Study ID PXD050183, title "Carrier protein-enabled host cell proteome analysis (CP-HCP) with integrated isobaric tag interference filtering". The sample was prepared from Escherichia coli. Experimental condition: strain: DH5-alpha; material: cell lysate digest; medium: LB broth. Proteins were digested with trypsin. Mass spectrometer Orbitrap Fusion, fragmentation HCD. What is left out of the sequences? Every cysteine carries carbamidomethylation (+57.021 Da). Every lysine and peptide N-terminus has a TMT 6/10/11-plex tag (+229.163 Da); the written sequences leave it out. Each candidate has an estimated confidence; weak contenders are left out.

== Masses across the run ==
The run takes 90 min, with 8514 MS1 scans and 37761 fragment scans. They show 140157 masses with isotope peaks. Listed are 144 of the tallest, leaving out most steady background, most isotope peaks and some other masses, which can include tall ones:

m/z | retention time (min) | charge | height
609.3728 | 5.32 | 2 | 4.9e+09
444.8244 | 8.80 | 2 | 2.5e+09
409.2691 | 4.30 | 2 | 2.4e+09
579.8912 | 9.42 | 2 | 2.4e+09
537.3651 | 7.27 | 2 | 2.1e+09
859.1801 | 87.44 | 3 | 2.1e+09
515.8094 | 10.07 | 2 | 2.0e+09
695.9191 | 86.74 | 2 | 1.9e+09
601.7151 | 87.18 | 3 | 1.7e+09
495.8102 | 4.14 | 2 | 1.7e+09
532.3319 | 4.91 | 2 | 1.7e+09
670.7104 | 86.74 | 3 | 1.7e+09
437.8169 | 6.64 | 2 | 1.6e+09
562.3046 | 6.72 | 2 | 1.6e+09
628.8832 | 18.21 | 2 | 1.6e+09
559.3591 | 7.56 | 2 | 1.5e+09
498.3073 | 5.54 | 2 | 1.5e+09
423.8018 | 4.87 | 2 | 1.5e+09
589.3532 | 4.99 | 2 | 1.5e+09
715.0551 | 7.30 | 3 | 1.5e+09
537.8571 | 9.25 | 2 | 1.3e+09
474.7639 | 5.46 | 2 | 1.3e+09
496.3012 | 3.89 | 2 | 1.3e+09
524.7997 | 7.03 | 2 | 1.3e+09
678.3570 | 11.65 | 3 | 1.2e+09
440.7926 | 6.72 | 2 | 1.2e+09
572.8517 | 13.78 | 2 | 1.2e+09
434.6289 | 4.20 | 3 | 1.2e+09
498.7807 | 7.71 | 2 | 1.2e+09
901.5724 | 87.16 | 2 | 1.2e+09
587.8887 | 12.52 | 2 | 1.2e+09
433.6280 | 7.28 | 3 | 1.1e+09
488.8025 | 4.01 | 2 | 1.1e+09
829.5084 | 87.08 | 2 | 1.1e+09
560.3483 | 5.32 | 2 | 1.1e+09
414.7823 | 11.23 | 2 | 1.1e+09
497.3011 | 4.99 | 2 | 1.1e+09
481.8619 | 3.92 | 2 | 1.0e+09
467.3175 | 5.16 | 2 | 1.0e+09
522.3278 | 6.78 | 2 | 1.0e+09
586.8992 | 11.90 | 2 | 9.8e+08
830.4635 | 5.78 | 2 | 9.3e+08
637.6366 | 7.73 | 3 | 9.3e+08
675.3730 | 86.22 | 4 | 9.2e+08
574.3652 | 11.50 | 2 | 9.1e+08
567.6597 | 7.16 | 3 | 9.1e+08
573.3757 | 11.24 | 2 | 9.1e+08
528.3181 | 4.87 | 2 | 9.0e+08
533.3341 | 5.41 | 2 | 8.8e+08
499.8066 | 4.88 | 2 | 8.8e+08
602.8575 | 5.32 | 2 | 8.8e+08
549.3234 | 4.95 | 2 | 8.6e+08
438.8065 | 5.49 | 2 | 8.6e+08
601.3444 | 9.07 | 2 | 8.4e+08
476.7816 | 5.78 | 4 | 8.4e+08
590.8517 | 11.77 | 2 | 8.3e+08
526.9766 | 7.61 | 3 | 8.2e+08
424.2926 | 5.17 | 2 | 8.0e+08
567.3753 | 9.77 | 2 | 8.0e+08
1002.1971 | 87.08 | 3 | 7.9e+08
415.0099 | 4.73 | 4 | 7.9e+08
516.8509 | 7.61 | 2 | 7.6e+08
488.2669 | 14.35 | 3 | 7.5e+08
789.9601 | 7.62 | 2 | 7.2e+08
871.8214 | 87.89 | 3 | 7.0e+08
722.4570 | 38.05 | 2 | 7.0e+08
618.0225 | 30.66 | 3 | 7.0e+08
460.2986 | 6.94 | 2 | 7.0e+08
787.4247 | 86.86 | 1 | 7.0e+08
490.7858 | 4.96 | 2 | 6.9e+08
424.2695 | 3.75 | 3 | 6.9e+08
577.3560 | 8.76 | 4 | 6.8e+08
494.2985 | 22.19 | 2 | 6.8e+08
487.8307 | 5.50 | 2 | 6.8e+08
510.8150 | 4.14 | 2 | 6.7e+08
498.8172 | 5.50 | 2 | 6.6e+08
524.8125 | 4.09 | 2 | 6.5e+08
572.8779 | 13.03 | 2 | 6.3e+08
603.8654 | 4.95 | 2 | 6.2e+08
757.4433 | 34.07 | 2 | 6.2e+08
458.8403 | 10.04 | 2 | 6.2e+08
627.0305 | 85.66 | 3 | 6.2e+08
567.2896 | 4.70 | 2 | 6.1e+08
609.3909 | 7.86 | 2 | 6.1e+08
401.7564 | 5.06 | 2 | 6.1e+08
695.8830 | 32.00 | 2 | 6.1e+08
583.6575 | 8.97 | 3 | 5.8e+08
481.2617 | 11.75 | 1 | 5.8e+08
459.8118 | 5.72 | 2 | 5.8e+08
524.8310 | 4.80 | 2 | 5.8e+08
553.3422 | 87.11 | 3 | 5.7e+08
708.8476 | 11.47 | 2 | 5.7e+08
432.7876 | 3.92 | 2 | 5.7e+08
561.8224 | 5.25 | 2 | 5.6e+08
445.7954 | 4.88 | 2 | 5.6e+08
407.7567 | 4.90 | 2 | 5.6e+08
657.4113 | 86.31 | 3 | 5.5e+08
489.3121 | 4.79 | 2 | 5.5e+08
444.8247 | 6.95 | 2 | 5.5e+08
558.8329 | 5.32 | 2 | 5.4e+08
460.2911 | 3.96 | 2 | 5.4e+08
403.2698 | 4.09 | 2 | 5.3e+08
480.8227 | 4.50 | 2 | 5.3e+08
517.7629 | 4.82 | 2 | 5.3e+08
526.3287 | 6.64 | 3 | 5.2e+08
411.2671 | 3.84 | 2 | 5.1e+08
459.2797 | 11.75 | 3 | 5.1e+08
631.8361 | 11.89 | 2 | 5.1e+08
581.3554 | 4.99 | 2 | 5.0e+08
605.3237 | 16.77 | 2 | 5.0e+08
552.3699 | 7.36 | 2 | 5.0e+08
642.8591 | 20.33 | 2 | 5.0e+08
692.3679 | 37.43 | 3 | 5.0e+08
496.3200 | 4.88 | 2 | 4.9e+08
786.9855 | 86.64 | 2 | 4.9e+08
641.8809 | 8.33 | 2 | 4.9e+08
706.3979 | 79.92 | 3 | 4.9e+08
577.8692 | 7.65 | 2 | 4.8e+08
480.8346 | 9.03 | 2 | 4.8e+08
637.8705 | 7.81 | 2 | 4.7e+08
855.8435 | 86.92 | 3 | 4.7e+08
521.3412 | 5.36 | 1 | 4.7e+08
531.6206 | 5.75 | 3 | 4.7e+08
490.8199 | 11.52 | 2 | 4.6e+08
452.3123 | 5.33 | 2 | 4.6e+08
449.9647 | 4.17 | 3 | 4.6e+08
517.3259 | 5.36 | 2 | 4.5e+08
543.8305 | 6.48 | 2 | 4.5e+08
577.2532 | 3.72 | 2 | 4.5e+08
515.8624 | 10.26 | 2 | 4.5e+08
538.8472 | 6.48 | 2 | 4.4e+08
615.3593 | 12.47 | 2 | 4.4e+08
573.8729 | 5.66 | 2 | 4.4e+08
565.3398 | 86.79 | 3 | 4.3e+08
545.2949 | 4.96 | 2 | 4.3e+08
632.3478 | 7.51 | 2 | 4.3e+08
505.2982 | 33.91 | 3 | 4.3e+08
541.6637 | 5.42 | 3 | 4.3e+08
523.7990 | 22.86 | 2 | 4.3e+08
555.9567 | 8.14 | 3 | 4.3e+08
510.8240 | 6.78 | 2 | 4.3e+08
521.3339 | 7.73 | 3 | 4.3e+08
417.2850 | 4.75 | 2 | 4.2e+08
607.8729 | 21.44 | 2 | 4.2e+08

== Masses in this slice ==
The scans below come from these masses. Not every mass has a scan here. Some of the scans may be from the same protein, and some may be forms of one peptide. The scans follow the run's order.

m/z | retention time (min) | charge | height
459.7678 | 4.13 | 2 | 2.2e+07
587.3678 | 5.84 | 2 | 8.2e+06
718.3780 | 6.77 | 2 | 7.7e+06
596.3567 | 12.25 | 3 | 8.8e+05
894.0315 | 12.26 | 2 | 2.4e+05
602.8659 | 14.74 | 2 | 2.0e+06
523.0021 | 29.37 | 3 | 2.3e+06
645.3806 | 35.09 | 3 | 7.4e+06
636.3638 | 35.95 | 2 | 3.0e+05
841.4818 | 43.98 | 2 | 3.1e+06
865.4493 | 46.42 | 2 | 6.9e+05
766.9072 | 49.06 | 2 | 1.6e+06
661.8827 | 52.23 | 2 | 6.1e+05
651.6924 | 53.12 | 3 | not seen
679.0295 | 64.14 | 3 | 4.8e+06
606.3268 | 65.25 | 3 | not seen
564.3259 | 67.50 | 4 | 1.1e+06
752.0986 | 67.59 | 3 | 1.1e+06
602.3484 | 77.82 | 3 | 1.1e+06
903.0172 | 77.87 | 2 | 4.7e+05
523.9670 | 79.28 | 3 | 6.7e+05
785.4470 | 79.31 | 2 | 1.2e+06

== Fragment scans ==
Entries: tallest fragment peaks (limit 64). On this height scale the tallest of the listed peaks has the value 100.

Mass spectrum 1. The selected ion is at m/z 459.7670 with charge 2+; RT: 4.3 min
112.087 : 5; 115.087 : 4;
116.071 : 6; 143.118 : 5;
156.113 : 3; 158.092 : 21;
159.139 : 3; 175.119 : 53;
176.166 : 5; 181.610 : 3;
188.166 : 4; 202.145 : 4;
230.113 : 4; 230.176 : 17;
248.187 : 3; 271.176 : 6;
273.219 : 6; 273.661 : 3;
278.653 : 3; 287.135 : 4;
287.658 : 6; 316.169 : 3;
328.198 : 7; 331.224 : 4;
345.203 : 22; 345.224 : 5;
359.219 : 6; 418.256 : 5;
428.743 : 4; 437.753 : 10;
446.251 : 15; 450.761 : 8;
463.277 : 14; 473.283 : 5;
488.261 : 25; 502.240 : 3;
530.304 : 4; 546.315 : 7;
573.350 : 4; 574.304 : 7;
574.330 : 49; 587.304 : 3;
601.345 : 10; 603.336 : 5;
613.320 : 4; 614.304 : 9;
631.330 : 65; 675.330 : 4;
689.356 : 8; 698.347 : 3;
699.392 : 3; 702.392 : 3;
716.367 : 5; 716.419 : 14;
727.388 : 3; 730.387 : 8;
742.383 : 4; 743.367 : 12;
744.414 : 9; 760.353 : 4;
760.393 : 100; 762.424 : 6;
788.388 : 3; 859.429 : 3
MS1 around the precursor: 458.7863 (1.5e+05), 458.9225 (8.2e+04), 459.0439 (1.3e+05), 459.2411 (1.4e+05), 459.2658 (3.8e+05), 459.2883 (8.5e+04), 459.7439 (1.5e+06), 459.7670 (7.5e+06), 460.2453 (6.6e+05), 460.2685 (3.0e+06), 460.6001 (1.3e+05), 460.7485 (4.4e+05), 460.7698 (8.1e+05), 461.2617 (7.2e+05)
Identified fragments: 112.087 Imm-R-NH3 | 158.092 y1-NH3 | 175.119 y1 | 230.113 int TGA | 271.176 y2-NH3 | 287.135 int TGAG | 328.198 y3-NH3 | 345.203 b1 | 345.224 y3 | 418.256 a2 | 446.251 b2 | 450.761 precursor-H2O++ | 473.283 y5 | 574.304 b4 | 574.330 y6 | 613.320 b5-H2O | 631.330 b5 | 716.419 a6 | 744.414 b6
Best match: DTGAGIR
Estimated probability: 0.40
Could also be: DTGAIGR (0.35); other (0.25)
The peaks leave doubt about the order of one residue pair.

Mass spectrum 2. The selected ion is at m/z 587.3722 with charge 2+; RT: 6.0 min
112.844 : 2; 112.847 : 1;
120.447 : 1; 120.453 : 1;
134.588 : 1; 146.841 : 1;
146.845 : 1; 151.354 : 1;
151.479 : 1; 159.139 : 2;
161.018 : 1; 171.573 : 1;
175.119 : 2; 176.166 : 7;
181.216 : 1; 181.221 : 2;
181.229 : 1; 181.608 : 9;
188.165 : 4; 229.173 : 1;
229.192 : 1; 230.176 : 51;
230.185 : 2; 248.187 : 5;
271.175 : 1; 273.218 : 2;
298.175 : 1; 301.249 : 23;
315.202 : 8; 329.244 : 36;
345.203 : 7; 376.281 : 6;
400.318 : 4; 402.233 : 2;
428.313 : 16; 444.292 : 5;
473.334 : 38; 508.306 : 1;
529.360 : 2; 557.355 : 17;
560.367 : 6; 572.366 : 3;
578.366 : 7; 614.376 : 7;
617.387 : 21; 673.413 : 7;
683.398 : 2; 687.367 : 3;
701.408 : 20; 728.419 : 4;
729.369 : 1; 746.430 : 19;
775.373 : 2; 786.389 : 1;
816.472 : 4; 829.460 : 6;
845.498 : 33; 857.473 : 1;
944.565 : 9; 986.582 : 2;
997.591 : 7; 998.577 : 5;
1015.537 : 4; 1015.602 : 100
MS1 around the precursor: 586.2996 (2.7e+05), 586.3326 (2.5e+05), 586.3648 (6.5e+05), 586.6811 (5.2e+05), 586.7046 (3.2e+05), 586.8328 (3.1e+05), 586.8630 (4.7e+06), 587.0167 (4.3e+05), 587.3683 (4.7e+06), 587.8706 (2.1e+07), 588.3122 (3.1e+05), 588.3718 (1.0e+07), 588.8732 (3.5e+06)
Identified fragments: 301.249 a1 | 329.244 b1 | 376.281 y1 | 400.318 a2 | 428.313 b2 | 473.334 y2 | 529.360 a3 | 557.355 b3 | 560.367 y3 | 578.366 precursor-H2O++ | 614.376 b4 | 617.387 y4 | 673.413 a5 | 683.398 b5-H2O | 701.408 b5 | 728.419 y5-H2O | 746.430 y5 | 845.498 y6
Best match: VVEGSPK
Estimated probability: 0.99
Source protein: Protein CreA (creA, P0AE93)

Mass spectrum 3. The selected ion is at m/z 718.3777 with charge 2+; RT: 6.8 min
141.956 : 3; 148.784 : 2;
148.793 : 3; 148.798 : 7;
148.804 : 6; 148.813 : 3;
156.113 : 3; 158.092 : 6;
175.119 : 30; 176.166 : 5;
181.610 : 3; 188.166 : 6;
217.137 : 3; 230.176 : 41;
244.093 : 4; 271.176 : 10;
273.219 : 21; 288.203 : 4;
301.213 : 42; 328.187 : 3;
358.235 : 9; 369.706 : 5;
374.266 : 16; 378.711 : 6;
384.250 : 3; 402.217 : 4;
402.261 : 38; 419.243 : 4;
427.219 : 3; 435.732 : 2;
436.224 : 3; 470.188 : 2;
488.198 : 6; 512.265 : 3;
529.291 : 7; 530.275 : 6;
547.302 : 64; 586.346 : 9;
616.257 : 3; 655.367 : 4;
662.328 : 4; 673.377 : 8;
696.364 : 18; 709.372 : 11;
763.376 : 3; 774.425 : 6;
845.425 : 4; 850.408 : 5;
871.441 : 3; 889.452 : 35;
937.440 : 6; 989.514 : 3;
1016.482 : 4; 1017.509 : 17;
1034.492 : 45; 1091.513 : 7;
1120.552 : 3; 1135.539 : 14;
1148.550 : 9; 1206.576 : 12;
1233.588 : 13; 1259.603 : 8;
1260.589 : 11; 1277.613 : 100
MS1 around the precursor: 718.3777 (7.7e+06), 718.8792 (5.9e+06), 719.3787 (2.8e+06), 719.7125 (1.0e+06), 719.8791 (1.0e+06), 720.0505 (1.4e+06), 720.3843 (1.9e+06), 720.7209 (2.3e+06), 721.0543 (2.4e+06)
Identified fragments: 158.092 y1-NH3 | 175.119 y1 | 244.093 int DQ | 271.176 y2-NH3 | 288.203 y2 | 402.217 y3-NH3 | 419.243 y3 | 488.198 int PSSTD | 529.291 y4-H2O | 530.275 y4-NH3 | 547.302 y4 | 616.257 int PSSTDQ | 655.367 b5-H2O | 662.328 y5 | 673.377 b5 | 709.372 precursor-H2O++ | 763.376 y6 | 774.425 b6 | 850.408 y7 | 871.441 b7-H2O | 889.452 b7 | 937.440 y8 | 989.514 a8 | 1016.482 y9-H2O | 1017.509 b8 | 1034.492 y9 | 1120.552 a9 | 1135.539 y10 | 1148.550 b9
Best match: ATPSSTDQMLR
Estimated probability: 0.99
Source protein: Sigma-E factor regulatory protein RseB (rseB, P0AFY0)

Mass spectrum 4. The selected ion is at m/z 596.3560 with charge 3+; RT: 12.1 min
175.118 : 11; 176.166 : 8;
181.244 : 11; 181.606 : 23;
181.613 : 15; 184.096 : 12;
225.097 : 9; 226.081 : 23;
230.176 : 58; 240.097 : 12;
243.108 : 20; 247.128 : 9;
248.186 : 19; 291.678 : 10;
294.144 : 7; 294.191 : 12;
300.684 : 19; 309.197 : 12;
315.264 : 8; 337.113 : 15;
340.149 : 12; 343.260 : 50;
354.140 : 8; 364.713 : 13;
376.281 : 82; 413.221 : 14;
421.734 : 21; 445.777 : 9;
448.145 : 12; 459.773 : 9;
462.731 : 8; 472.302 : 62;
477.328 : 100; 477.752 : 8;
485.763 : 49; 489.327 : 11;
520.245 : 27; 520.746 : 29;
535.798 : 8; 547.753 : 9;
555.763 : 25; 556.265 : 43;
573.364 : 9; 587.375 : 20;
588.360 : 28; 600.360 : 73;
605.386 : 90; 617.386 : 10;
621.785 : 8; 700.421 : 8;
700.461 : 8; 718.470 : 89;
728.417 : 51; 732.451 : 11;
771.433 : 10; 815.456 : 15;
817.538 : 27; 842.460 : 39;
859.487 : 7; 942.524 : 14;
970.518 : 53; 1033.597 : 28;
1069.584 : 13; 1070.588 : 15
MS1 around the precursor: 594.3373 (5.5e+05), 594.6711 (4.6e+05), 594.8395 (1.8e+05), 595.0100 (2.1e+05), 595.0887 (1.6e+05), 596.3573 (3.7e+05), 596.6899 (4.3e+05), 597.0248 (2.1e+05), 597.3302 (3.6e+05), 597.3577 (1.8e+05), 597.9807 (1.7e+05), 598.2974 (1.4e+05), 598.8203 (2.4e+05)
Identified fragments: 243.108 int QN | 294.191 y3-H2O++ | 315.264 a1 | 343.260 b1 | 376.281 y1 | 472.302 b2 | 477.328 y2 | 587.375 y3-H2O | 588.360 y3-NH3 | 600.360 b3 | 605.386 y3 | 700.421 a4 | 700.461 y4-H2O | 718.470 y4 | 728.417 b4 | 817.538 y5 | 842.460 b5 | 942.524 a6 | 970.518 b6 | 1069.584 b7 | 1070.588 b7 isotope
Best match: LEQQNQVLQTK
Estimated probability: 0.99
Source protein: Keratin, type II cytoskeletal 1 (KRT1, P04264, Homo sapiens) (or a close relative), a common contaminant

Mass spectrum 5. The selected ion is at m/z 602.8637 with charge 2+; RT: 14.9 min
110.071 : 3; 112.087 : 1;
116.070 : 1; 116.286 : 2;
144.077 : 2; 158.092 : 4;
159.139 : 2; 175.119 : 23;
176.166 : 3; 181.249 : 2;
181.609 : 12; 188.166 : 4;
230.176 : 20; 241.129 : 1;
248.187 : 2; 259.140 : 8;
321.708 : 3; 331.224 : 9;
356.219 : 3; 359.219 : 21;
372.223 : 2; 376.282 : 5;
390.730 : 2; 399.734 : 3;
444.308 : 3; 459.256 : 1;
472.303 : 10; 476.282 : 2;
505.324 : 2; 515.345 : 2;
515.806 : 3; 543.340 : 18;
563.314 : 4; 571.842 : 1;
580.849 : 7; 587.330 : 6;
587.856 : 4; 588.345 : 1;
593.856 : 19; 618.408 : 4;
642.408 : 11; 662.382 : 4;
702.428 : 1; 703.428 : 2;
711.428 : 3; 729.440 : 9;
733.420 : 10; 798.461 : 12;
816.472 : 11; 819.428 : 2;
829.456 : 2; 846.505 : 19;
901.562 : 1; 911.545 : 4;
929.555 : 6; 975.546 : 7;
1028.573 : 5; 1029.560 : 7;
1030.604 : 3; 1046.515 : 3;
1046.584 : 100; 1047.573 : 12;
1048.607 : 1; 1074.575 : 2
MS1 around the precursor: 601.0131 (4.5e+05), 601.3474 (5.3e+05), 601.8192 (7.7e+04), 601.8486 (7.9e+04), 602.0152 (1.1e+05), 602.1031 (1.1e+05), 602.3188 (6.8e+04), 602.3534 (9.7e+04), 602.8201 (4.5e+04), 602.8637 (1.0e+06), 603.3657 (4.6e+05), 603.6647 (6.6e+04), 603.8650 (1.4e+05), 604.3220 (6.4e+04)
Identified fragments: 112.087 Imm-R-NH3 | 158.092 y1-NH3 | 175.119 y1 | 259.140 y2-NH3 | 331.224 a1 | 359.219 b1 | 372.223 y3-NH3 | 444.308 a2 | 459.256 y4-NH3 | 472.303 b2 | 476.282 y4 | 515.345 a3 | 543.340 b3 | 563.314 y5 | 593.856 precursor-H2O++ | 642.408 b4 | 662.382 y6 | 711.428 b5-H2O | 729.440 b5 | 733.420 y7 | 798.461 b6-H2O | 816.472 b6 | 846.505 y8 | 901.562 a7 | 911.545 b7-H2O | 929.555 b7 | 1030.604 b8
Best match: ELAVSSLTR
Estimated probability: 0.99
Source protein: 7-cyano-7-deazaguanine synthase (queC, Q8XE52)

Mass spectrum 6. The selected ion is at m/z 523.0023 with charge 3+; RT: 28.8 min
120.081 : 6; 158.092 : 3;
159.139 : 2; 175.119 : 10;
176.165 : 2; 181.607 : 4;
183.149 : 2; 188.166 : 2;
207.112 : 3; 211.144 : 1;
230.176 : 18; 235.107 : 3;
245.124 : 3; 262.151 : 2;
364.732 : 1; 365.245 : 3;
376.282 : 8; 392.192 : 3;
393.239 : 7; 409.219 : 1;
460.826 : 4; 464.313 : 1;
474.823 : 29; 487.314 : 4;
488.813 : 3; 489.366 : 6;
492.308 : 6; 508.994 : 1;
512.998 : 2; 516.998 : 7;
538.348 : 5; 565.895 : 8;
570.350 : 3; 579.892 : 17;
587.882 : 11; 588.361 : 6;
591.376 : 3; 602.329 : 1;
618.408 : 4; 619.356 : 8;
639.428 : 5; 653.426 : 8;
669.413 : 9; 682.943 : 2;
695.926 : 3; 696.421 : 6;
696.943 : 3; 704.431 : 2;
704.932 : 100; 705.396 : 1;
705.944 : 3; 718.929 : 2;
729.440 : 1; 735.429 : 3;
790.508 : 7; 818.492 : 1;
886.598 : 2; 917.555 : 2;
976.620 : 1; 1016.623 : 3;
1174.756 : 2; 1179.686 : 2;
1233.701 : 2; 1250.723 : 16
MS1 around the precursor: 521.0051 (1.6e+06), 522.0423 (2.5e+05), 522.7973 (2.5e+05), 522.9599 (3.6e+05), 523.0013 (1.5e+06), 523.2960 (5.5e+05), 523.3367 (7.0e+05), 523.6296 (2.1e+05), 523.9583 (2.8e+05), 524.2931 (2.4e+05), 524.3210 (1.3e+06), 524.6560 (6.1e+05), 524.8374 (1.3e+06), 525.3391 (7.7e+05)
Identified fragments: 120.081 Imm-F | 158.092 y1-NH3 | 175.119 y1 | 245.124 y2-NH3 | 262.151 y2 | 365.245 a1 | 392.192 y3-NH3 | 393.239 b1 | 409.219 y3 | 464.313 a2 | 474.823 b4++ | 488.813 y6++ | 492.308 b2 | 516.998 precursor-H2O+++ | 538.348 y7++ | 579.892 b6++ | 587.882 y8++ | 591.376 b3 | 602.329 y5-NH3 | 619.356 y5 | 653.426 b7++ | 696.943 b8++ | 976.620 y6 | 1174.756 y8
Best match: YVVKPIFSR
Estimated probability: 0.99
Source protein: Putative acid--amine ligase YgiC (ygiC, P0ADT7)

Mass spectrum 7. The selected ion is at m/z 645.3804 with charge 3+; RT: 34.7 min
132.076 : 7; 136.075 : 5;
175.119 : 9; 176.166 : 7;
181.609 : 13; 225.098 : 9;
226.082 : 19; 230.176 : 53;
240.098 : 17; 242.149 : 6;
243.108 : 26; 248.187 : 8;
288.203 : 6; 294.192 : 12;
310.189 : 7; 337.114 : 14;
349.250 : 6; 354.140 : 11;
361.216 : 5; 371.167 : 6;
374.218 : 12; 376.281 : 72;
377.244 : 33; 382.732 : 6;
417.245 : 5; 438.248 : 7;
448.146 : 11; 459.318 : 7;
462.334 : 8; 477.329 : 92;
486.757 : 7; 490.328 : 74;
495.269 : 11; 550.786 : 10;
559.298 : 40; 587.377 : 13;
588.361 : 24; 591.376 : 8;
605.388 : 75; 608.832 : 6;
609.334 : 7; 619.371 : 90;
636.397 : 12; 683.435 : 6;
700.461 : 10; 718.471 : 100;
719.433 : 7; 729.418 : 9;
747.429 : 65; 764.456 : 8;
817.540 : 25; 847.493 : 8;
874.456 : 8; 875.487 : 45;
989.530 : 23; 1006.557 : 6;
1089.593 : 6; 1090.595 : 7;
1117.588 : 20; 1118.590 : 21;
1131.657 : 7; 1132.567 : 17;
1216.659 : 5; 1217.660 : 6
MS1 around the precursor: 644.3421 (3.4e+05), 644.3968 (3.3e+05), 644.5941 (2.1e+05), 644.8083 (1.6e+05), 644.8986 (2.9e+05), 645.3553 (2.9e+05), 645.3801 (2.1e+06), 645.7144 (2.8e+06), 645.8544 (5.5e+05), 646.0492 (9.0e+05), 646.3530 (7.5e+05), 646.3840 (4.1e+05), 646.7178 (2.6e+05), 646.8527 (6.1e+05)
Against scan 4, this peptide measures about 147.07 Da heavier. Recurring here: scan 4's y1, y2, y3, y4 and y5. Shifted by that mass: that scan's b1 to 490.328 (b2 here), b2 to 619.371 (b3 here), b3 to 747.429 (b4 here), b4 to 875.487 (b5 here), b5 to 989.530 (b6 here).
Identified fragments: 242.149 int LQ | 243.108 int QN | 294.192 y3-H2O++ | 349.250 a1 | 376.281 y1 | 377.244 b1 | 459.318 y2-H2O | 462.334 a2 | 477.329 y2 | 490.328 b2 | 587.377 y3-H2O | 588.361 y3-NH3 | 591.376 a3 | 605.388 y3 | 619.371 b3 | 700.461 y4-H2O | 718.471 y4 | 719.433 a4 | 729.418 b4-H2O | 747.429 b4 | 817.540 y5 | 847.493 a5 | 875.487 b5 | 989.530 b6 | 1089.593 a7 | 1090.595 a7 isotope | 1117.588 b7 | 1118.590 b7 isotope | 1216.659 b8 | 1217.660 b8 isotope
Best match: FLEQQNQVLQTK
Estimated probability: 0.99
Source protein: Keratin, type II cytoskeletal 1 (KRT1, P04264, Homo sapiens) (or a close relative), a common contaminant

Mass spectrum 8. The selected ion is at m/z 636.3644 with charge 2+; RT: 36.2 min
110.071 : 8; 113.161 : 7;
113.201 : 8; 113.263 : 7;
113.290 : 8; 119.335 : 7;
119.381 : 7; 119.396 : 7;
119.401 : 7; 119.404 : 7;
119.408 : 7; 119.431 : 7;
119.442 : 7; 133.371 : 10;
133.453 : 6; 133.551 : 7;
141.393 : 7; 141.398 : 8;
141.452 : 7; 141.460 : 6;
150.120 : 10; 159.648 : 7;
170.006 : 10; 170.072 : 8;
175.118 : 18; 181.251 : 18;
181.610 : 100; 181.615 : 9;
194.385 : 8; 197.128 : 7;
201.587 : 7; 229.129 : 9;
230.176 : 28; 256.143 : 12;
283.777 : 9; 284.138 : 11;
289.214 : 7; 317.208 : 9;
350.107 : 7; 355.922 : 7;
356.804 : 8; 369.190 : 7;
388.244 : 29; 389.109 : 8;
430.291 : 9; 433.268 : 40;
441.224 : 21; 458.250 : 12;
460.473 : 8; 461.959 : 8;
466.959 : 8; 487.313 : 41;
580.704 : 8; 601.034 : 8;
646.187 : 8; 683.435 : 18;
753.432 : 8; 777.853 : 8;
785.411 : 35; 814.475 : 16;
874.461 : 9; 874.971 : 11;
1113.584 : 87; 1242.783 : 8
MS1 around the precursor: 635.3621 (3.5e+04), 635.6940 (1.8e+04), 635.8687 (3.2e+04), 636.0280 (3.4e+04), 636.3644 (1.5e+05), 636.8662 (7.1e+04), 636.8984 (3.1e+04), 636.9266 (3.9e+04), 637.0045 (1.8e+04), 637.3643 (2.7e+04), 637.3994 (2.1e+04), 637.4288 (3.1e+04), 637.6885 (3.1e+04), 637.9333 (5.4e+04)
Identified fragments: 175.118 y1 | 289.214 a1 | 317.208 b1 | 388.244 b2 | 441.224 y3-NH3 | 458.250 y3 | 487.313 b3 | 683.435 b5 | 785.411 y6 | 814.475 b6
Best match: SAVPVMPWR
Estimated probability: 0.98
Source protein: Protein CreA (creA, P0AE93)

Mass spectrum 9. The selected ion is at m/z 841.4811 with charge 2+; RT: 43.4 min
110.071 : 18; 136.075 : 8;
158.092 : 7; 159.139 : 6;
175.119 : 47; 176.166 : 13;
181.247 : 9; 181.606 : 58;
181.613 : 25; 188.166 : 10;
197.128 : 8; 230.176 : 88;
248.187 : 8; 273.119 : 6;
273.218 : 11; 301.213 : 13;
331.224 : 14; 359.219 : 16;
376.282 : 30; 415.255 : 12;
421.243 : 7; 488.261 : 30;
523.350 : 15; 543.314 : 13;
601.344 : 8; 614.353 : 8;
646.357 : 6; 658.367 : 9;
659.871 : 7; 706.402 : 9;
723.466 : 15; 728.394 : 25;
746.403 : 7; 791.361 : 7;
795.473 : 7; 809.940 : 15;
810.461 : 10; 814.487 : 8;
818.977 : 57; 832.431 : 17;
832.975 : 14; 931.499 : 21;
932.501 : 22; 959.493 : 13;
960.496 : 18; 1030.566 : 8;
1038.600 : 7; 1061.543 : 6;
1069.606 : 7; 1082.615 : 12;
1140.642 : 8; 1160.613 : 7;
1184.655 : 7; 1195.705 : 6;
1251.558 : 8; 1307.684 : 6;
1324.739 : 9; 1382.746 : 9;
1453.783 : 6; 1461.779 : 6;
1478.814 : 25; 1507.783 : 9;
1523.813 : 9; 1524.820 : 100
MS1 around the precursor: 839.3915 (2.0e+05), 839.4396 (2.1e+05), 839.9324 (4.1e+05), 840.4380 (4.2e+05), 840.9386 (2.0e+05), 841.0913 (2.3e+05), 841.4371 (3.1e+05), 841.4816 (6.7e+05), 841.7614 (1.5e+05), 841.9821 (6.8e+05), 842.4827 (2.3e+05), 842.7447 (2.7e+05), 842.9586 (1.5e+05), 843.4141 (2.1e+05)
Identified fragments: 331.224 a1 | 359.219 b1 | 376.282 y1 | 488.261 b2 | 523.350 y2 | 601.344 b3 | 658.367 b4 | 723.466 y4 | 832.975 precursor-NH3++ | 931.499 a7 | 932.501 a7 isotope | 959.493 b7
Best match: EEIGSVDTVFK
Estimated probability: 0.99
Source protein: Protein CreA (creA, P0AE93)

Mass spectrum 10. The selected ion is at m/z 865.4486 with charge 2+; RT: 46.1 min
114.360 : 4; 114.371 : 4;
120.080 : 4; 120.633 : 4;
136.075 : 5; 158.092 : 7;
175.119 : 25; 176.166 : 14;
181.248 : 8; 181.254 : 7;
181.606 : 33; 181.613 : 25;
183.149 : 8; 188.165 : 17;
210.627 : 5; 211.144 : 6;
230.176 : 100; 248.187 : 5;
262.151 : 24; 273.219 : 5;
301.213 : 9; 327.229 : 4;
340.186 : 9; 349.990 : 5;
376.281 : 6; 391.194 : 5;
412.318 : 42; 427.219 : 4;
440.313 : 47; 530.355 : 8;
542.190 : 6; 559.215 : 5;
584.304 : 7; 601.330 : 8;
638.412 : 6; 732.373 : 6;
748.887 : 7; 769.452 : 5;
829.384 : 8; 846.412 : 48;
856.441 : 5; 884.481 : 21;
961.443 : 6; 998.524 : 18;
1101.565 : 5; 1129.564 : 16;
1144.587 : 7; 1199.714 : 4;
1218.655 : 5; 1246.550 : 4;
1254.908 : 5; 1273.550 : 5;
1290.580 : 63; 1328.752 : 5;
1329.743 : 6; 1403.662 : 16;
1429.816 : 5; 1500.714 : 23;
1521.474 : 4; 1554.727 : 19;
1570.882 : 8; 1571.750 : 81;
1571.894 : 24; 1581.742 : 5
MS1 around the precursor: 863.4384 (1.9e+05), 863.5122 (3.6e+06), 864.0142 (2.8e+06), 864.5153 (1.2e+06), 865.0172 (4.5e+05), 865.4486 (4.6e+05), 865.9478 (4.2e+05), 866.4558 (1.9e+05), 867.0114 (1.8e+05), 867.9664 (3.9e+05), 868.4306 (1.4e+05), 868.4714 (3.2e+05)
Identified fragments: 158.092 y1-NH3 | 175.119 y1 | 183.149 int LP-CO | 211.144 int LP | 262.151 y2 | 327.229 b1 | 340.186 int PIE | 391.194 y3 | 412.318 a2 | 427.219 int PIES | 440.313 b2 | 559.215 int PTMDN | 584.304 y5-NH3 | 601.330 y5 | 638.412 b4 | 732.373 y6 | 769.452 b5 | 829.384 y7-NH3 | 846.412 y7 | 856.441 precursor-H2O++ | 884.481 b6 | 961.443 y8 | 998.524 b7 | 1101.565 a8 | 1129.564 b8 | 1273.550 y11-NH3 | 1290.580 y11 | 1403.662 y12
Best match: PLPTMDNMPIESR
Estimated probability: 0.99
Source protein: Sigma-E factor regulatory protein RseB (rseB, P0AFY0)

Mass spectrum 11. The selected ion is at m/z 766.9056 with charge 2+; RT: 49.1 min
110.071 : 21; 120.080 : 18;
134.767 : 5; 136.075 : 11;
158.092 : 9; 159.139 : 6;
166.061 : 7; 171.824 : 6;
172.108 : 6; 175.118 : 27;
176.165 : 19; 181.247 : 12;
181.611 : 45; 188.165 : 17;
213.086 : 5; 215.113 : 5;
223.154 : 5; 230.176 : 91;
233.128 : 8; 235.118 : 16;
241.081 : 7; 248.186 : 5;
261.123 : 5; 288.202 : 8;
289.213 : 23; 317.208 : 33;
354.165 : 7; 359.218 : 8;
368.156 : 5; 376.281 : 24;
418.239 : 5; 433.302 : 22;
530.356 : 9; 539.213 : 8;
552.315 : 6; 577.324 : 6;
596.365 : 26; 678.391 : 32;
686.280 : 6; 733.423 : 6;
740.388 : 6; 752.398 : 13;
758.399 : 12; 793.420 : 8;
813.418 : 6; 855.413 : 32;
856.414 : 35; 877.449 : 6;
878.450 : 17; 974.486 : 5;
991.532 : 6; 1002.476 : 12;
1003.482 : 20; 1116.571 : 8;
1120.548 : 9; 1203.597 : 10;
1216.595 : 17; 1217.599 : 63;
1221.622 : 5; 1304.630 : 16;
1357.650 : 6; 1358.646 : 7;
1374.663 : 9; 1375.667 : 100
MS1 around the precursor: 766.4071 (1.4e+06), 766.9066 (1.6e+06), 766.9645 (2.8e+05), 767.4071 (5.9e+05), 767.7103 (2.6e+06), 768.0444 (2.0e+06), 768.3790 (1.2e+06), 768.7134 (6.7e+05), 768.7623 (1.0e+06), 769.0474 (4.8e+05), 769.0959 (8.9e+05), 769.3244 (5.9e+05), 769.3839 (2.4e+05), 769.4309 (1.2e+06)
Identified fragments: 120.080 Imm-F | 136.075 Imm-Y | 158.092 y1-NH3 | 175.118 y1 | 215.113 y2-NH3 | 289.213 a1 | 317.208 b1 | 418.239 y4 | 539.213 int PYYD | 577.324 b3 | 678.391 y6 | 686.280 int PYYDF | 740.388 b4 | 758.399 precursor-NH3++ | 793.420 y7 | 855.413 b5 | 856.414 b5 isotope | 974.486 a6 | 1002.476 b6 | 1216.595 y10
Best match: SPYYDFISVGR
Estimated probability: 0.99
Source protein: Sigma-E factor regulatory protein RseB (rseB, P0AFY0)

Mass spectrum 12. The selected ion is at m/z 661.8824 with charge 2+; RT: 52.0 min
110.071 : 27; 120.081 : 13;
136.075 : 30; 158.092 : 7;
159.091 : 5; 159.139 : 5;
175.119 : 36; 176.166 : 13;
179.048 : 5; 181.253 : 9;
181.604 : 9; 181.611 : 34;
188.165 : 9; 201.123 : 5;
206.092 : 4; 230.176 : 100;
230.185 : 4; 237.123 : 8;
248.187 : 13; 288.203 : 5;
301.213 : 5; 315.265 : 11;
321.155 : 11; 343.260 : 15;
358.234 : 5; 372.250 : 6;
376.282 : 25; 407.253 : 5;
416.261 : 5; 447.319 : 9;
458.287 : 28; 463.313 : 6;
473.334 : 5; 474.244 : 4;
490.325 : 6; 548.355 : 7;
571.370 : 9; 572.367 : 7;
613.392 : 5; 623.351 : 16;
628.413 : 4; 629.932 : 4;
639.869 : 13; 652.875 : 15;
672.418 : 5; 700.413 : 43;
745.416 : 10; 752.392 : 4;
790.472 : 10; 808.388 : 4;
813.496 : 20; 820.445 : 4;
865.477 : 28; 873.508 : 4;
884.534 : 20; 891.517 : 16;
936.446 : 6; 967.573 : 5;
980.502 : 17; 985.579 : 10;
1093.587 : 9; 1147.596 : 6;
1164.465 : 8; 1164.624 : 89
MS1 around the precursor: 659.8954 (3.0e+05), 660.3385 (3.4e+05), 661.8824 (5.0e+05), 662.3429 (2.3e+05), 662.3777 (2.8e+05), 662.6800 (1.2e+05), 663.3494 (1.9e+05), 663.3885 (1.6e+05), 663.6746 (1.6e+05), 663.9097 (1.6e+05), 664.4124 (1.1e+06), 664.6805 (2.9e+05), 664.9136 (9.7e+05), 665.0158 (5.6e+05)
Identified fragments: 136.075 Imm-Y | 158.092 y1-NH3 | 175.119 y1 | 315.265 a1 | 321.155 y2-NH3 | 343.260 b1 | 458.287 b2 | 571.370 b3 | 623.351 y5 | 652.875 precursor-H2O++ | 672.418 a4 | 700.413 b4 | 752.392 y6 | 813.496 b5 | 865.477 y7 | 884.534 b6 | 967.573 b7-H2O | 980.502 y8 | 985.579 b7
Best match: LDLEIATYR
Estimated probability: 0.95
Could also be: LDIEIATYR (0.05)
The I/L forms fit the peaks equally well.
Source protein: Keratin, type II cytoskeletal 1 (KRT1, P04264, Homo sapiens) (or a close relative), a common contaminant

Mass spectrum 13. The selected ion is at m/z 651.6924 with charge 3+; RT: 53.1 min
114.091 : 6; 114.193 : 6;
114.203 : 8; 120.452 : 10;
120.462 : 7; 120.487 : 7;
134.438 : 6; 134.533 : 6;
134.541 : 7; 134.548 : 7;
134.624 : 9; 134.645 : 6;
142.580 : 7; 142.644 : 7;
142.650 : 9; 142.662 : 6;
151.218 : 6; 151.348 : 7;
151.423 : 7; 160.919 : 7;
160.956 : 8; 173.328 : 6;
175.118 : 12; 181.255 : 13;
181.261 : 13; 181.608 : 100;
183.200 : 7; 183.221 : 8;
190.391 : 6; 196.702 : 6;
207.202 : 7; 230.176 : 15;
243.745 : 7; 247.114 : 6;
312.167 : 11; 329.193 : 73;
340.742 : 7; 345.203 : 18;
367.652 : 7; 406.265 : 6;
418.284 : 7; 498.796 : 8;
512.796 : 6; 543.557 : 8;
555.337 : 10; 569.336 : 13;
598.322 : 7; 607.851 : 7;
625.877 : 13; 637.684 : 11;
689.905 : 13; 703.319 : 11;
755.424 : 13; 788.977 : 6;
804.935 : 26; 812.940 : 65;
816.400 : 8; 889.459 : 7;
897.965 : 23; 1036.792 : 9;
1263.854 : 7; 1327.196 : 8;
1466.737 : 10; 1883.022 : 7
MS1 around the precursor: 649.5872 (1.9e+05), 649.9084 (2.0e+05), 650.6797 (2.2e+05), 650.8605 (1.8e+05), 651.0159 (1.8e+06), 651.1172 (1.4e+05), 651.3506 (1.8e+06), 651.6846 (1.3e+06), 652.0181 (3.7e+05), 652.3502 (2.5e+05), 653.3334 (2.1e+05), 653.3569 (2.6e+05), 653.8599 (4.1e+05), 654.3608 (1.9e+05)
Identified fragments: 175.118 y1 | 312.167 y3-NH3 | 329.193 y3 | 345.203 b1 | 512.796 b7++ | 569.336 b8++ | 598.322 b3-NH3 | 625.877 b9++ | 689.905 b10++ | 703.319 y6 | 755.424 b11++ | 804.935 y14++ | 812.940 b12++ | 816.400 y7
Best match: DNRPLAQLLQMDGPR
Estimated probability: 0.99
Source protein: Sigma-E factor regulatory protein RseB (rseB, P0AFY0)

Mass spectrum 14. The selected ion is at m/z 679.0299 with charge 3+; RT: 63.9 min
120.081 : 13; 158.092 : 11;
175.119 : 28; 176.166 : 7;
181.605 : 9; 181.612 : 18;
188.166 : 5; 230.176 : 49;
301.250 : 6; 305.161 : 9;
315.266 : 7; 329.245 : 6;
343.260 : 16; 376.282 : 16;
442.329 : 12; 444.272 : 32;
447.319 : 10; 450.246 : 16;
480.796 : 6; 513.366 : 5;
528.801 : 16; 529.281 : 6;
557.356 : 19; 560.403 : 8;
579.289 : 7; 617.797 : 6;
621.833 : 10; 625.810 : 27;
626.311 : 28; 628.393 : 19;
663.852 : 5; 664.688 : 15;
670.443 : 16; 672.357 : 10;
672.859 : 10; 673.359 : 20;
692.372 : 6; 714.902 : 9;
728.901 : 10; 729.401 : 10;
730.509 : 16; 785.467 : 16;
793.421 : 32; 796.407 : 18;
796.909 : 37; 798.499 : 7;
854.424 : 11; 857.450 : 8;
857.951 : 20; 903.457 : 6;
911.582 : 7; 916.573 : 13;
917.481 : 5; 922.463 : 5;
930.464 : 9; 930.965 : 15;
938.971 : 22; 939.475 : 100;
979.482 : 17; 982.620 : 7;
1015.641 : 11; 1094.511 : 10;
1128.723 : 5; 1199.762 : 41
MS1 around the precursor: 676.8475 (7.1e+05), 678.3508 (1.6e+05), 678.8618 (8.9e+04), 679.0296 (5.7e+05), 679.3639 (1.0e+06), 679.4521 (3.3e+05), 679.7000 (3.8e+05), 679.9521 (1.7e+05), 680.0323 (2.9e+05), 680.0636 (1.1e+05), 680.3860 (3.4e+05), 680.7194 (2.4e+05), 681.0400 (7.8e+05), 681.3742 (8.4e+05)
Identified fragments: 120.081 Imm-F | 158.092 y1-NH3 | 175.119 y1 | 305.161 y2-NH3 | 329.245 b1 | 444.272 b2 | 450.246 y3 | 528.801 b7++ | 557.356 b3 | 579.289 y4 | 621.833 b9++ | 625.810 y10++ | 626.311 y10++ isotope | 663.852 b10-NH3++ | 670.443 b4 | 672.357 b10++ | 672.859 b10++ isotope | 673.359 precursor-NH3+++ | 692.372 y5 | 728.901 b11++ | 729.401 b11++ isotope | 785.467 b5 | 793.421 y6 | 796.407 y13++ | 857.450 b13++ | 922.463 y7 | 930.965 b14++ | 979.482 y8 | 1094.511 y9
Best match: VDLLDRDGETLEQFR
Estimated probability: 0.99
Source protein: Sigma-E factor regulatory protein RseB (rseB, P0AFY0)

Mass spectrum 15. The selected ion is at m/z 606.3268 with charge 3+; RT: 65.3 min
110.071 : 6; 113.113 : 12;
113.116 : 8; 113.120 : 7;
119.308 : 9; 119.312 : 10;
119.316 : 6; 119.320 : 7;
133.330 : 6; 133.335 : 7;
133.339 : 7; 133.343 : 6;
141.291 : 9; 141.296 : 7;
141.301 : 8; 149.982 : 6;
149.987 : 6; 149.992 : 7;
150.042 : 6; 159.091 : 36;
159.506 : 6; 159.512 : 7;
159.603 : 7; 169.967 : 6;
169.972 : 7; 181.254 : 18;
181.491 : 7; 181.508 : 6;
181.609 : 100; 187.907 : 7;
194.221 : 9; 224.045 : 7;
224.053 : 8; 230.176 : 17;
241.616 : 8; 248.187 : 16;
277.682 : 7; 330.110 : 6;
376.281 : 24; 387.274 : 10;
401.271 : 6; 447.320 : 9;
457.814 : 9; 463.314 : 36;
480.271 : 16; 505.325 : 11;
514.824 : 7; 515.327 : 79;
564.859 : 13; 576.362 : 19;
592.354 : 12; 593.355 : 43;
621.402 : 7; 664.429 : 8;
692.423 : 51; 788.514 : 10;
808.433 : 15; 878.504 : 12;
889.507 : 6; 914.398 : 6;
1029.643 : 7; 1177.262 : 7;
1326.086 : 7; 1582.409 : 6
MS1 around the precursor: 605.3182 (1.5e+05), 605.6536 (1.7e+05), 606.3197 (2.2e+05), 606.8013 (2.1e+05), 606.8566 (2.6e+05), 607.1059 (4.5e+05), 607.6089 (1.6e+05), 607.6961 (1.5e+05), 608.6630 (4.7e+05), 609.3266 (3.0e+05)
Identified fragments: 159.091 Imm-W | 376.281 y1 | 463.314 y2 | 480.271 b2 | 592.354 y3 | 593.355 b3 | 664.429 a4 | 692.423 b4 | 808.433 y5 | 878.504 b5
Best match: SYIVWMDTESK
Estimated probability: 0.99
Source protein: Sigma-E factor regulatory protein RseB (rseB, P0AFY0)

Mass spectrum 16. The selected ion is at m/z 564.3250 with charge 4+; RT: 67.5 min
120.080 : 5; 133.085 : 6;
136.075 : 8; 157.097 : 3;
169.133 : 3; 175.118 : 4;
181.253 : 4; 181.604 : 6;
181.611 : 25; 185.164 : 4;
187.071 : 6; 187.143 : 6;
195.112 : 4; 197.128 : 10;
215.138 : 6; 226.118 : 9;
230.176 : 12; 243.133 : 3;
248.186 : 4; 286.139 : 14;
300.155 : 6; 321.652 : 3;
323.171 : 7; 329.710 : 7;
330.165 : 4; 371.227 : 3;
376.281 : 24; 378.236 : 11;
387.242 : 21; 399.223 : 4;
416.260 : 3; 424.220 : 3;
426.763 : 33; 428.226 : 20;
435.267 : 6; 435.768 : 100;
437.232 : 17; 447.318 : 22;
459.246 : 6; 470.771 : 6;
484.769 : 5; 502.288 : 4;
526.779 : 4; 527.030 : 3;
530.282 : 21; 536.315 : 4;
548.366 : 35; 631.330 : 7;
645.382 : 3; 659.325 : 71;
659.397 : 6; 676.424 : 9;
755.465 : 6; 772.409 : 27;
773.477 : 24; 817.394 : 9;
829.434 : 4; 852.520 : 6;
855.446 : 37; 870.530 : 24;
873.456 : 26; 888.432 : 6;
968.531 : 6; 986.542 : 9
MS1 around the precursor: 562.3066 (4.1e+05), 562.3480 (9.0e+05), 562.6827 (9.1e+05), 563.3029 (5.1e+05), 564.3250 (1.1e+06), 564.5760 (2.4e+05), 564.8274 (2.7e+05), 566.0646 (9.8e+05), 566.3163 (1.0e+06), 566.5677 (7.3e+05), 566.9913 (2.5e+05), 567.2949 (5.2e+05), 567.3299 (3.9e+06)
Identified fragments: 157.097 int VG | 187.071 int GE | 195.112 int PP | 226.118 int PQ | 243.133 int EI | 286.139 int VGE | 323.171 int PPQ | 329.710 y4-H2O++ | 376.281 y1 | 378.236 y5-H2O++ | 387.242 y5++ | 424.220 int PPQT | 426.763 y6-H2O++ | 435.768 y6++ | 447.318 y2 | 459.246 b2 | 502.288 a3 | 530.282 b3 | 548.366 y3 | 631.330 a4 | 659.325 b4 | 659.397 y4-NH3 | 676.424 y4 | 755.465 y5-H2O | 772.409 b5 | 773.477 y5 | 852.520 y6-H2O | 855.446 b6-H2O | 870.530 y6 | 873.456 b6 | 968.531 b7-H2O | 986.542 b7
Best match: DNAEITIVGELPPQTAK
Estimated probability: 0.99
Source protein: Sigma-E factor regulatory protein RseB (rseB, P0AFY0)

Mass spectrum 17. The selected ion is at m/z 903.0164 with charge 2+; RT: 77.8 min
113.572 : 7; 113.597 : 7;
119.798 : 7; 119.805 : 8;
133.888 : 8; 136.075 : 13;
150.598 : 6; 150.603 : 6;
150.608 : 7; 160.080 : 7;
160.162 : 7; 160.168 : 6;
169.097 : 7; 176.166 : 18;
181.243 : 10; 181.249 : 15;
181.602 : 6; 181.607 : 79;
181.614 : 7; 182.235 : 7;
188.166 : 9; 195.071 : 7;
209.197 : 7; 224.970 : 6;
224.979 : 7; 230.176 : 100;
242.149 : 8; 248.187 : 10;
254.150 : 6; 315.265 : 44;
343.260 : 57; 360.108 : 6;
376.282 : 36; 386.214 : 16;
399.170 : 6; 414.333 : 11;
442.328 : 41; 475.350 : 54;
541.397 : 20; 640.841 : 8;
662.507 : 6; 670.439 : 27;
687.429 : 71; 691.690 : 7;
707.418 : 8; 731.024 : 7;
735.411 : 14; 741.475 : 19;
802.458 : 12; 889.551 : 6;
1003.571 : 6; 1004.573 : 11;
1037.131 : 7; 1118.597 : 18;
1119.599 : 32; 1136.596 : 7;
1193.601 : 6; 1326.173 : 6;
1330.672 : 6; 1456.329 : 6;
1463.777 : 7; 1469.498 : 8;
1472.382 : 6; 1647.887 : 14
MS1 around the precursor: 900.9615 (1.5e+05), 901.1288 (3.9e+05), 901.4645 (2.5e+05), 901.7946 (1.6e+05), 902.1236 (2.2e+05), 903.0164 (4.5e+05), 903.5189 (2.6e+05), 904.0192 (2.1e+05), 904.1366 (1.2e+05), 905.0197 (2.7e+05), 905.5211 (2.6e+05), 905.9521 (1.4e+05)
Identified fragments: 315.265 a1 | 343.260 b1 | 376.282 y1 | 414.333 a2 | 442.328 b2 | 475.350 y2 | 541.397 b3 | 670.439 b4 | 687.429 y4 | 741.475 b5 | 802.458 y5 | 1003.571 b7 | 1118.597 b8 | 1330.672 b10
Best match: IVVEAFDDPDVK
Estimated probability: 0.99
Source protein: Protein CreA (creA, P0AE93)

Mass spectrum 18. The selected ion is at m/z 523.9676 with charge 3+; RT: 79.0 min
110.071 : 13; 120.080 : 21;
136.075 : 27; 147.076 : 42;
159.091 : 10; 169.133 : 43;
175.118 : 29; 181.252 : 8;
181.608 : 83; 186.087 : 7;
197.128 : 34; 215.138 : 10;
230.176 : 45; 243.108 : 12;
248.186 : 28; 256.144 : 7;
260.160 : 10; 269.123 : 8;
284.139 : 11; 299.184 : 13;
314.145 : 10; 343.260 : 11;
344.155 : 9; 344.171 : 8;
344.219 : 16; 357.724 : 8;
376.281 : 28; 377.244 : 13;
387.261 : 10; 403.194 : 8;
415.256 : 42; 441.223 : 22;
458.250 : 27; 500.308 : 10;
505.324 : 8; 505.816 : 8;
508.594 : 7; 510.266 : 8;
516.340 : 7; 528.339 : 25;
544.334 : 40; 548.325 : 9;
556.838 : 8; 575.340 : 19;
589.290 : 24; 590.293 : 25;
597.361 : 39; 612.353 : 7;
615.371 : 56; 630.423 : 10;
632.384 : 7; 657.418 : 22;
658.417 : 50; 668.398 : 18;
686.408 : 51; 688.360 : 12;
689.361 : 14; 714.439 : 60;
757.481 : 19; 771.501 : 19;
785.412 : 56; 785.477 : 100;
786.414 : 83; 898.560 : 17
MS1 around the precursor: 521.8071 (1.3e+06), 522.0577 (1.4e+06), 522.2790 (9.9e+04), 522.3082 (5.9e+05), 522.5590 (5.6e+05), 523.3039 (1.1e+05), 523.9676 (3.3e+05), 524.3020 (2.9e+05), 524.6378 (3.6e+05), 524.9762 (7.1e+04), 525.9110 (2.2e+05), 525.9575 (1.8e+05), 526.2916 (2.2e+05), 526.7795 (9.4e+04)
Relative to scan 8, this peptide measures about 298.17 Da heavier. Recurring here: that scan's y1, y3 and y6. Moved by the same mass: that scan's b1 to 615.371 (b4 here), b2 to 686.408 (b5 here), b3 to 785.477 (b6 here).
Identified fragments: 159.091 Imm-W | 175.118 y1 | 344.171 y2-NH3 | 344.219 b1 | 387.261 a2 | 415.256 b2 | 441.223 y3-NH3 | 458.250 y3 | 528.339 b3 | 589.290 y4 | 597.361 b4-H2O | 615.371 b4 | 658.417 a5 | 668.398 b5-H2O | 686.408 b5 | 688.360 y5 | 757.481 a6 | 785.412 y6 | 785.477 b6
Best match: NAISAVPVMPWR
Estimated probability: 0.99
Source protein: Protein CreA (creA, P0AE93)

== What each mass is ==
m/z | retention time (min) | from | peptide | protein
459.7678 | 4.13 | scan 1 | DTGAGIR (only a guess) | -
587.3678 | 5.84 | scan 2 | VVEGSPK | creA
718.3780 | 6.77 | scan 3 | ATPSSTDQMLR | rseB
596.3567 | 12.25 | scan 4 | LEQQNQVLQTK | KRT1 of Homo sapiens (or a close relative), a contaminant
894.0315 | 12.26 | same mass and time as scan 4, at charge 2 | LEQQNQVLQTK | KRT1 of Homo sapiens (or a close relative), a contaminant
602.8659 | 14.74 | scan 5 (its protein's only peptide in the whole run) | ELAVSSLTR | queC (rests on one peptide)
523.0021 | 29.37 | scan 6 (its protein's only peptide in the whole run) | YVVKPIFSR | ygiC (rests on one peptide)
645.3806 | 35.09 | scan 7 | FLEQQNQVLQTK | KRT1 of Homo sapiens (or a close relative), a contaminant
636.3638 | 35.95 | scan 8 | SAVPVMPWR | creA
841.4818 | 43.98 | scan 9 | EEIGSVDTVFK | creA
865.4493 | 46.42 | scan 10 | PLPTMDNMPIESR | rseB
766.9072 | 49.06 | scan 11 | SPYYDFISVGR | rseB
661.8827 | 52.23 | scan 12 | LDLEIATYR | KRT1 of Homo sapiens (or a close relative), a contaminant
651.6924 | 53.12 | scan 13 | DNRPLAQLLQMDGPR | rseB
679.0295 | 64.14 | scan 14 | VDLLDRDGETLEQFR | rseB
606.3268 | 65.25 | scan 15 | SYIVWMDTESK | rseB
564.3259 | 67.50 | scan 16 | DNAEITIVGELPPQTAK | rseB
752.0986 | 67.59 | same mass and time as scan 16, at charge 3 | DNAEITIVGELPPQTAK | rseB
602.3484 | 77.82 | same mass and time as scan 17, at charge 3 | IVVEAFDDPDVK | creA
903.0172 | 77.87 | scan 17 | IVVEAFDDPDVK | creA
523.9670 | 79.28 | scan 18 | NAISAVPVMPWR | creA
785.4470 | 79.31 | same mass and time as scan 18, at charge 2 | NAISAVPVMPWR | creA

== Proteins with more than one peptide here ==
- Scans 2, 8, 9, 17 and 18: 5 peptides of Protein CreA (creA, P0AE93). These scans cover residues 22-32, 40-51 and 138-156 of its 157 residues.
- Scans 3, 10, 11, 13, 14, 15 and 16: 7 peptides of Sigma-E factor regulatory protein RseB (rseB, P0AFY0). These scans cover residues 66-80, 123-133, 155-165, 170-184, 240-252, 268-278 and 290-306 of its 318 residues.
- Scans 4, 7 and 12: 3 peptides of Keratin, type II cytoskeletal 1 (KRT1, P04264, Homo sapiens), a common contaminant. These scans cover residues 200-211 and 475-483 of its 644 residues.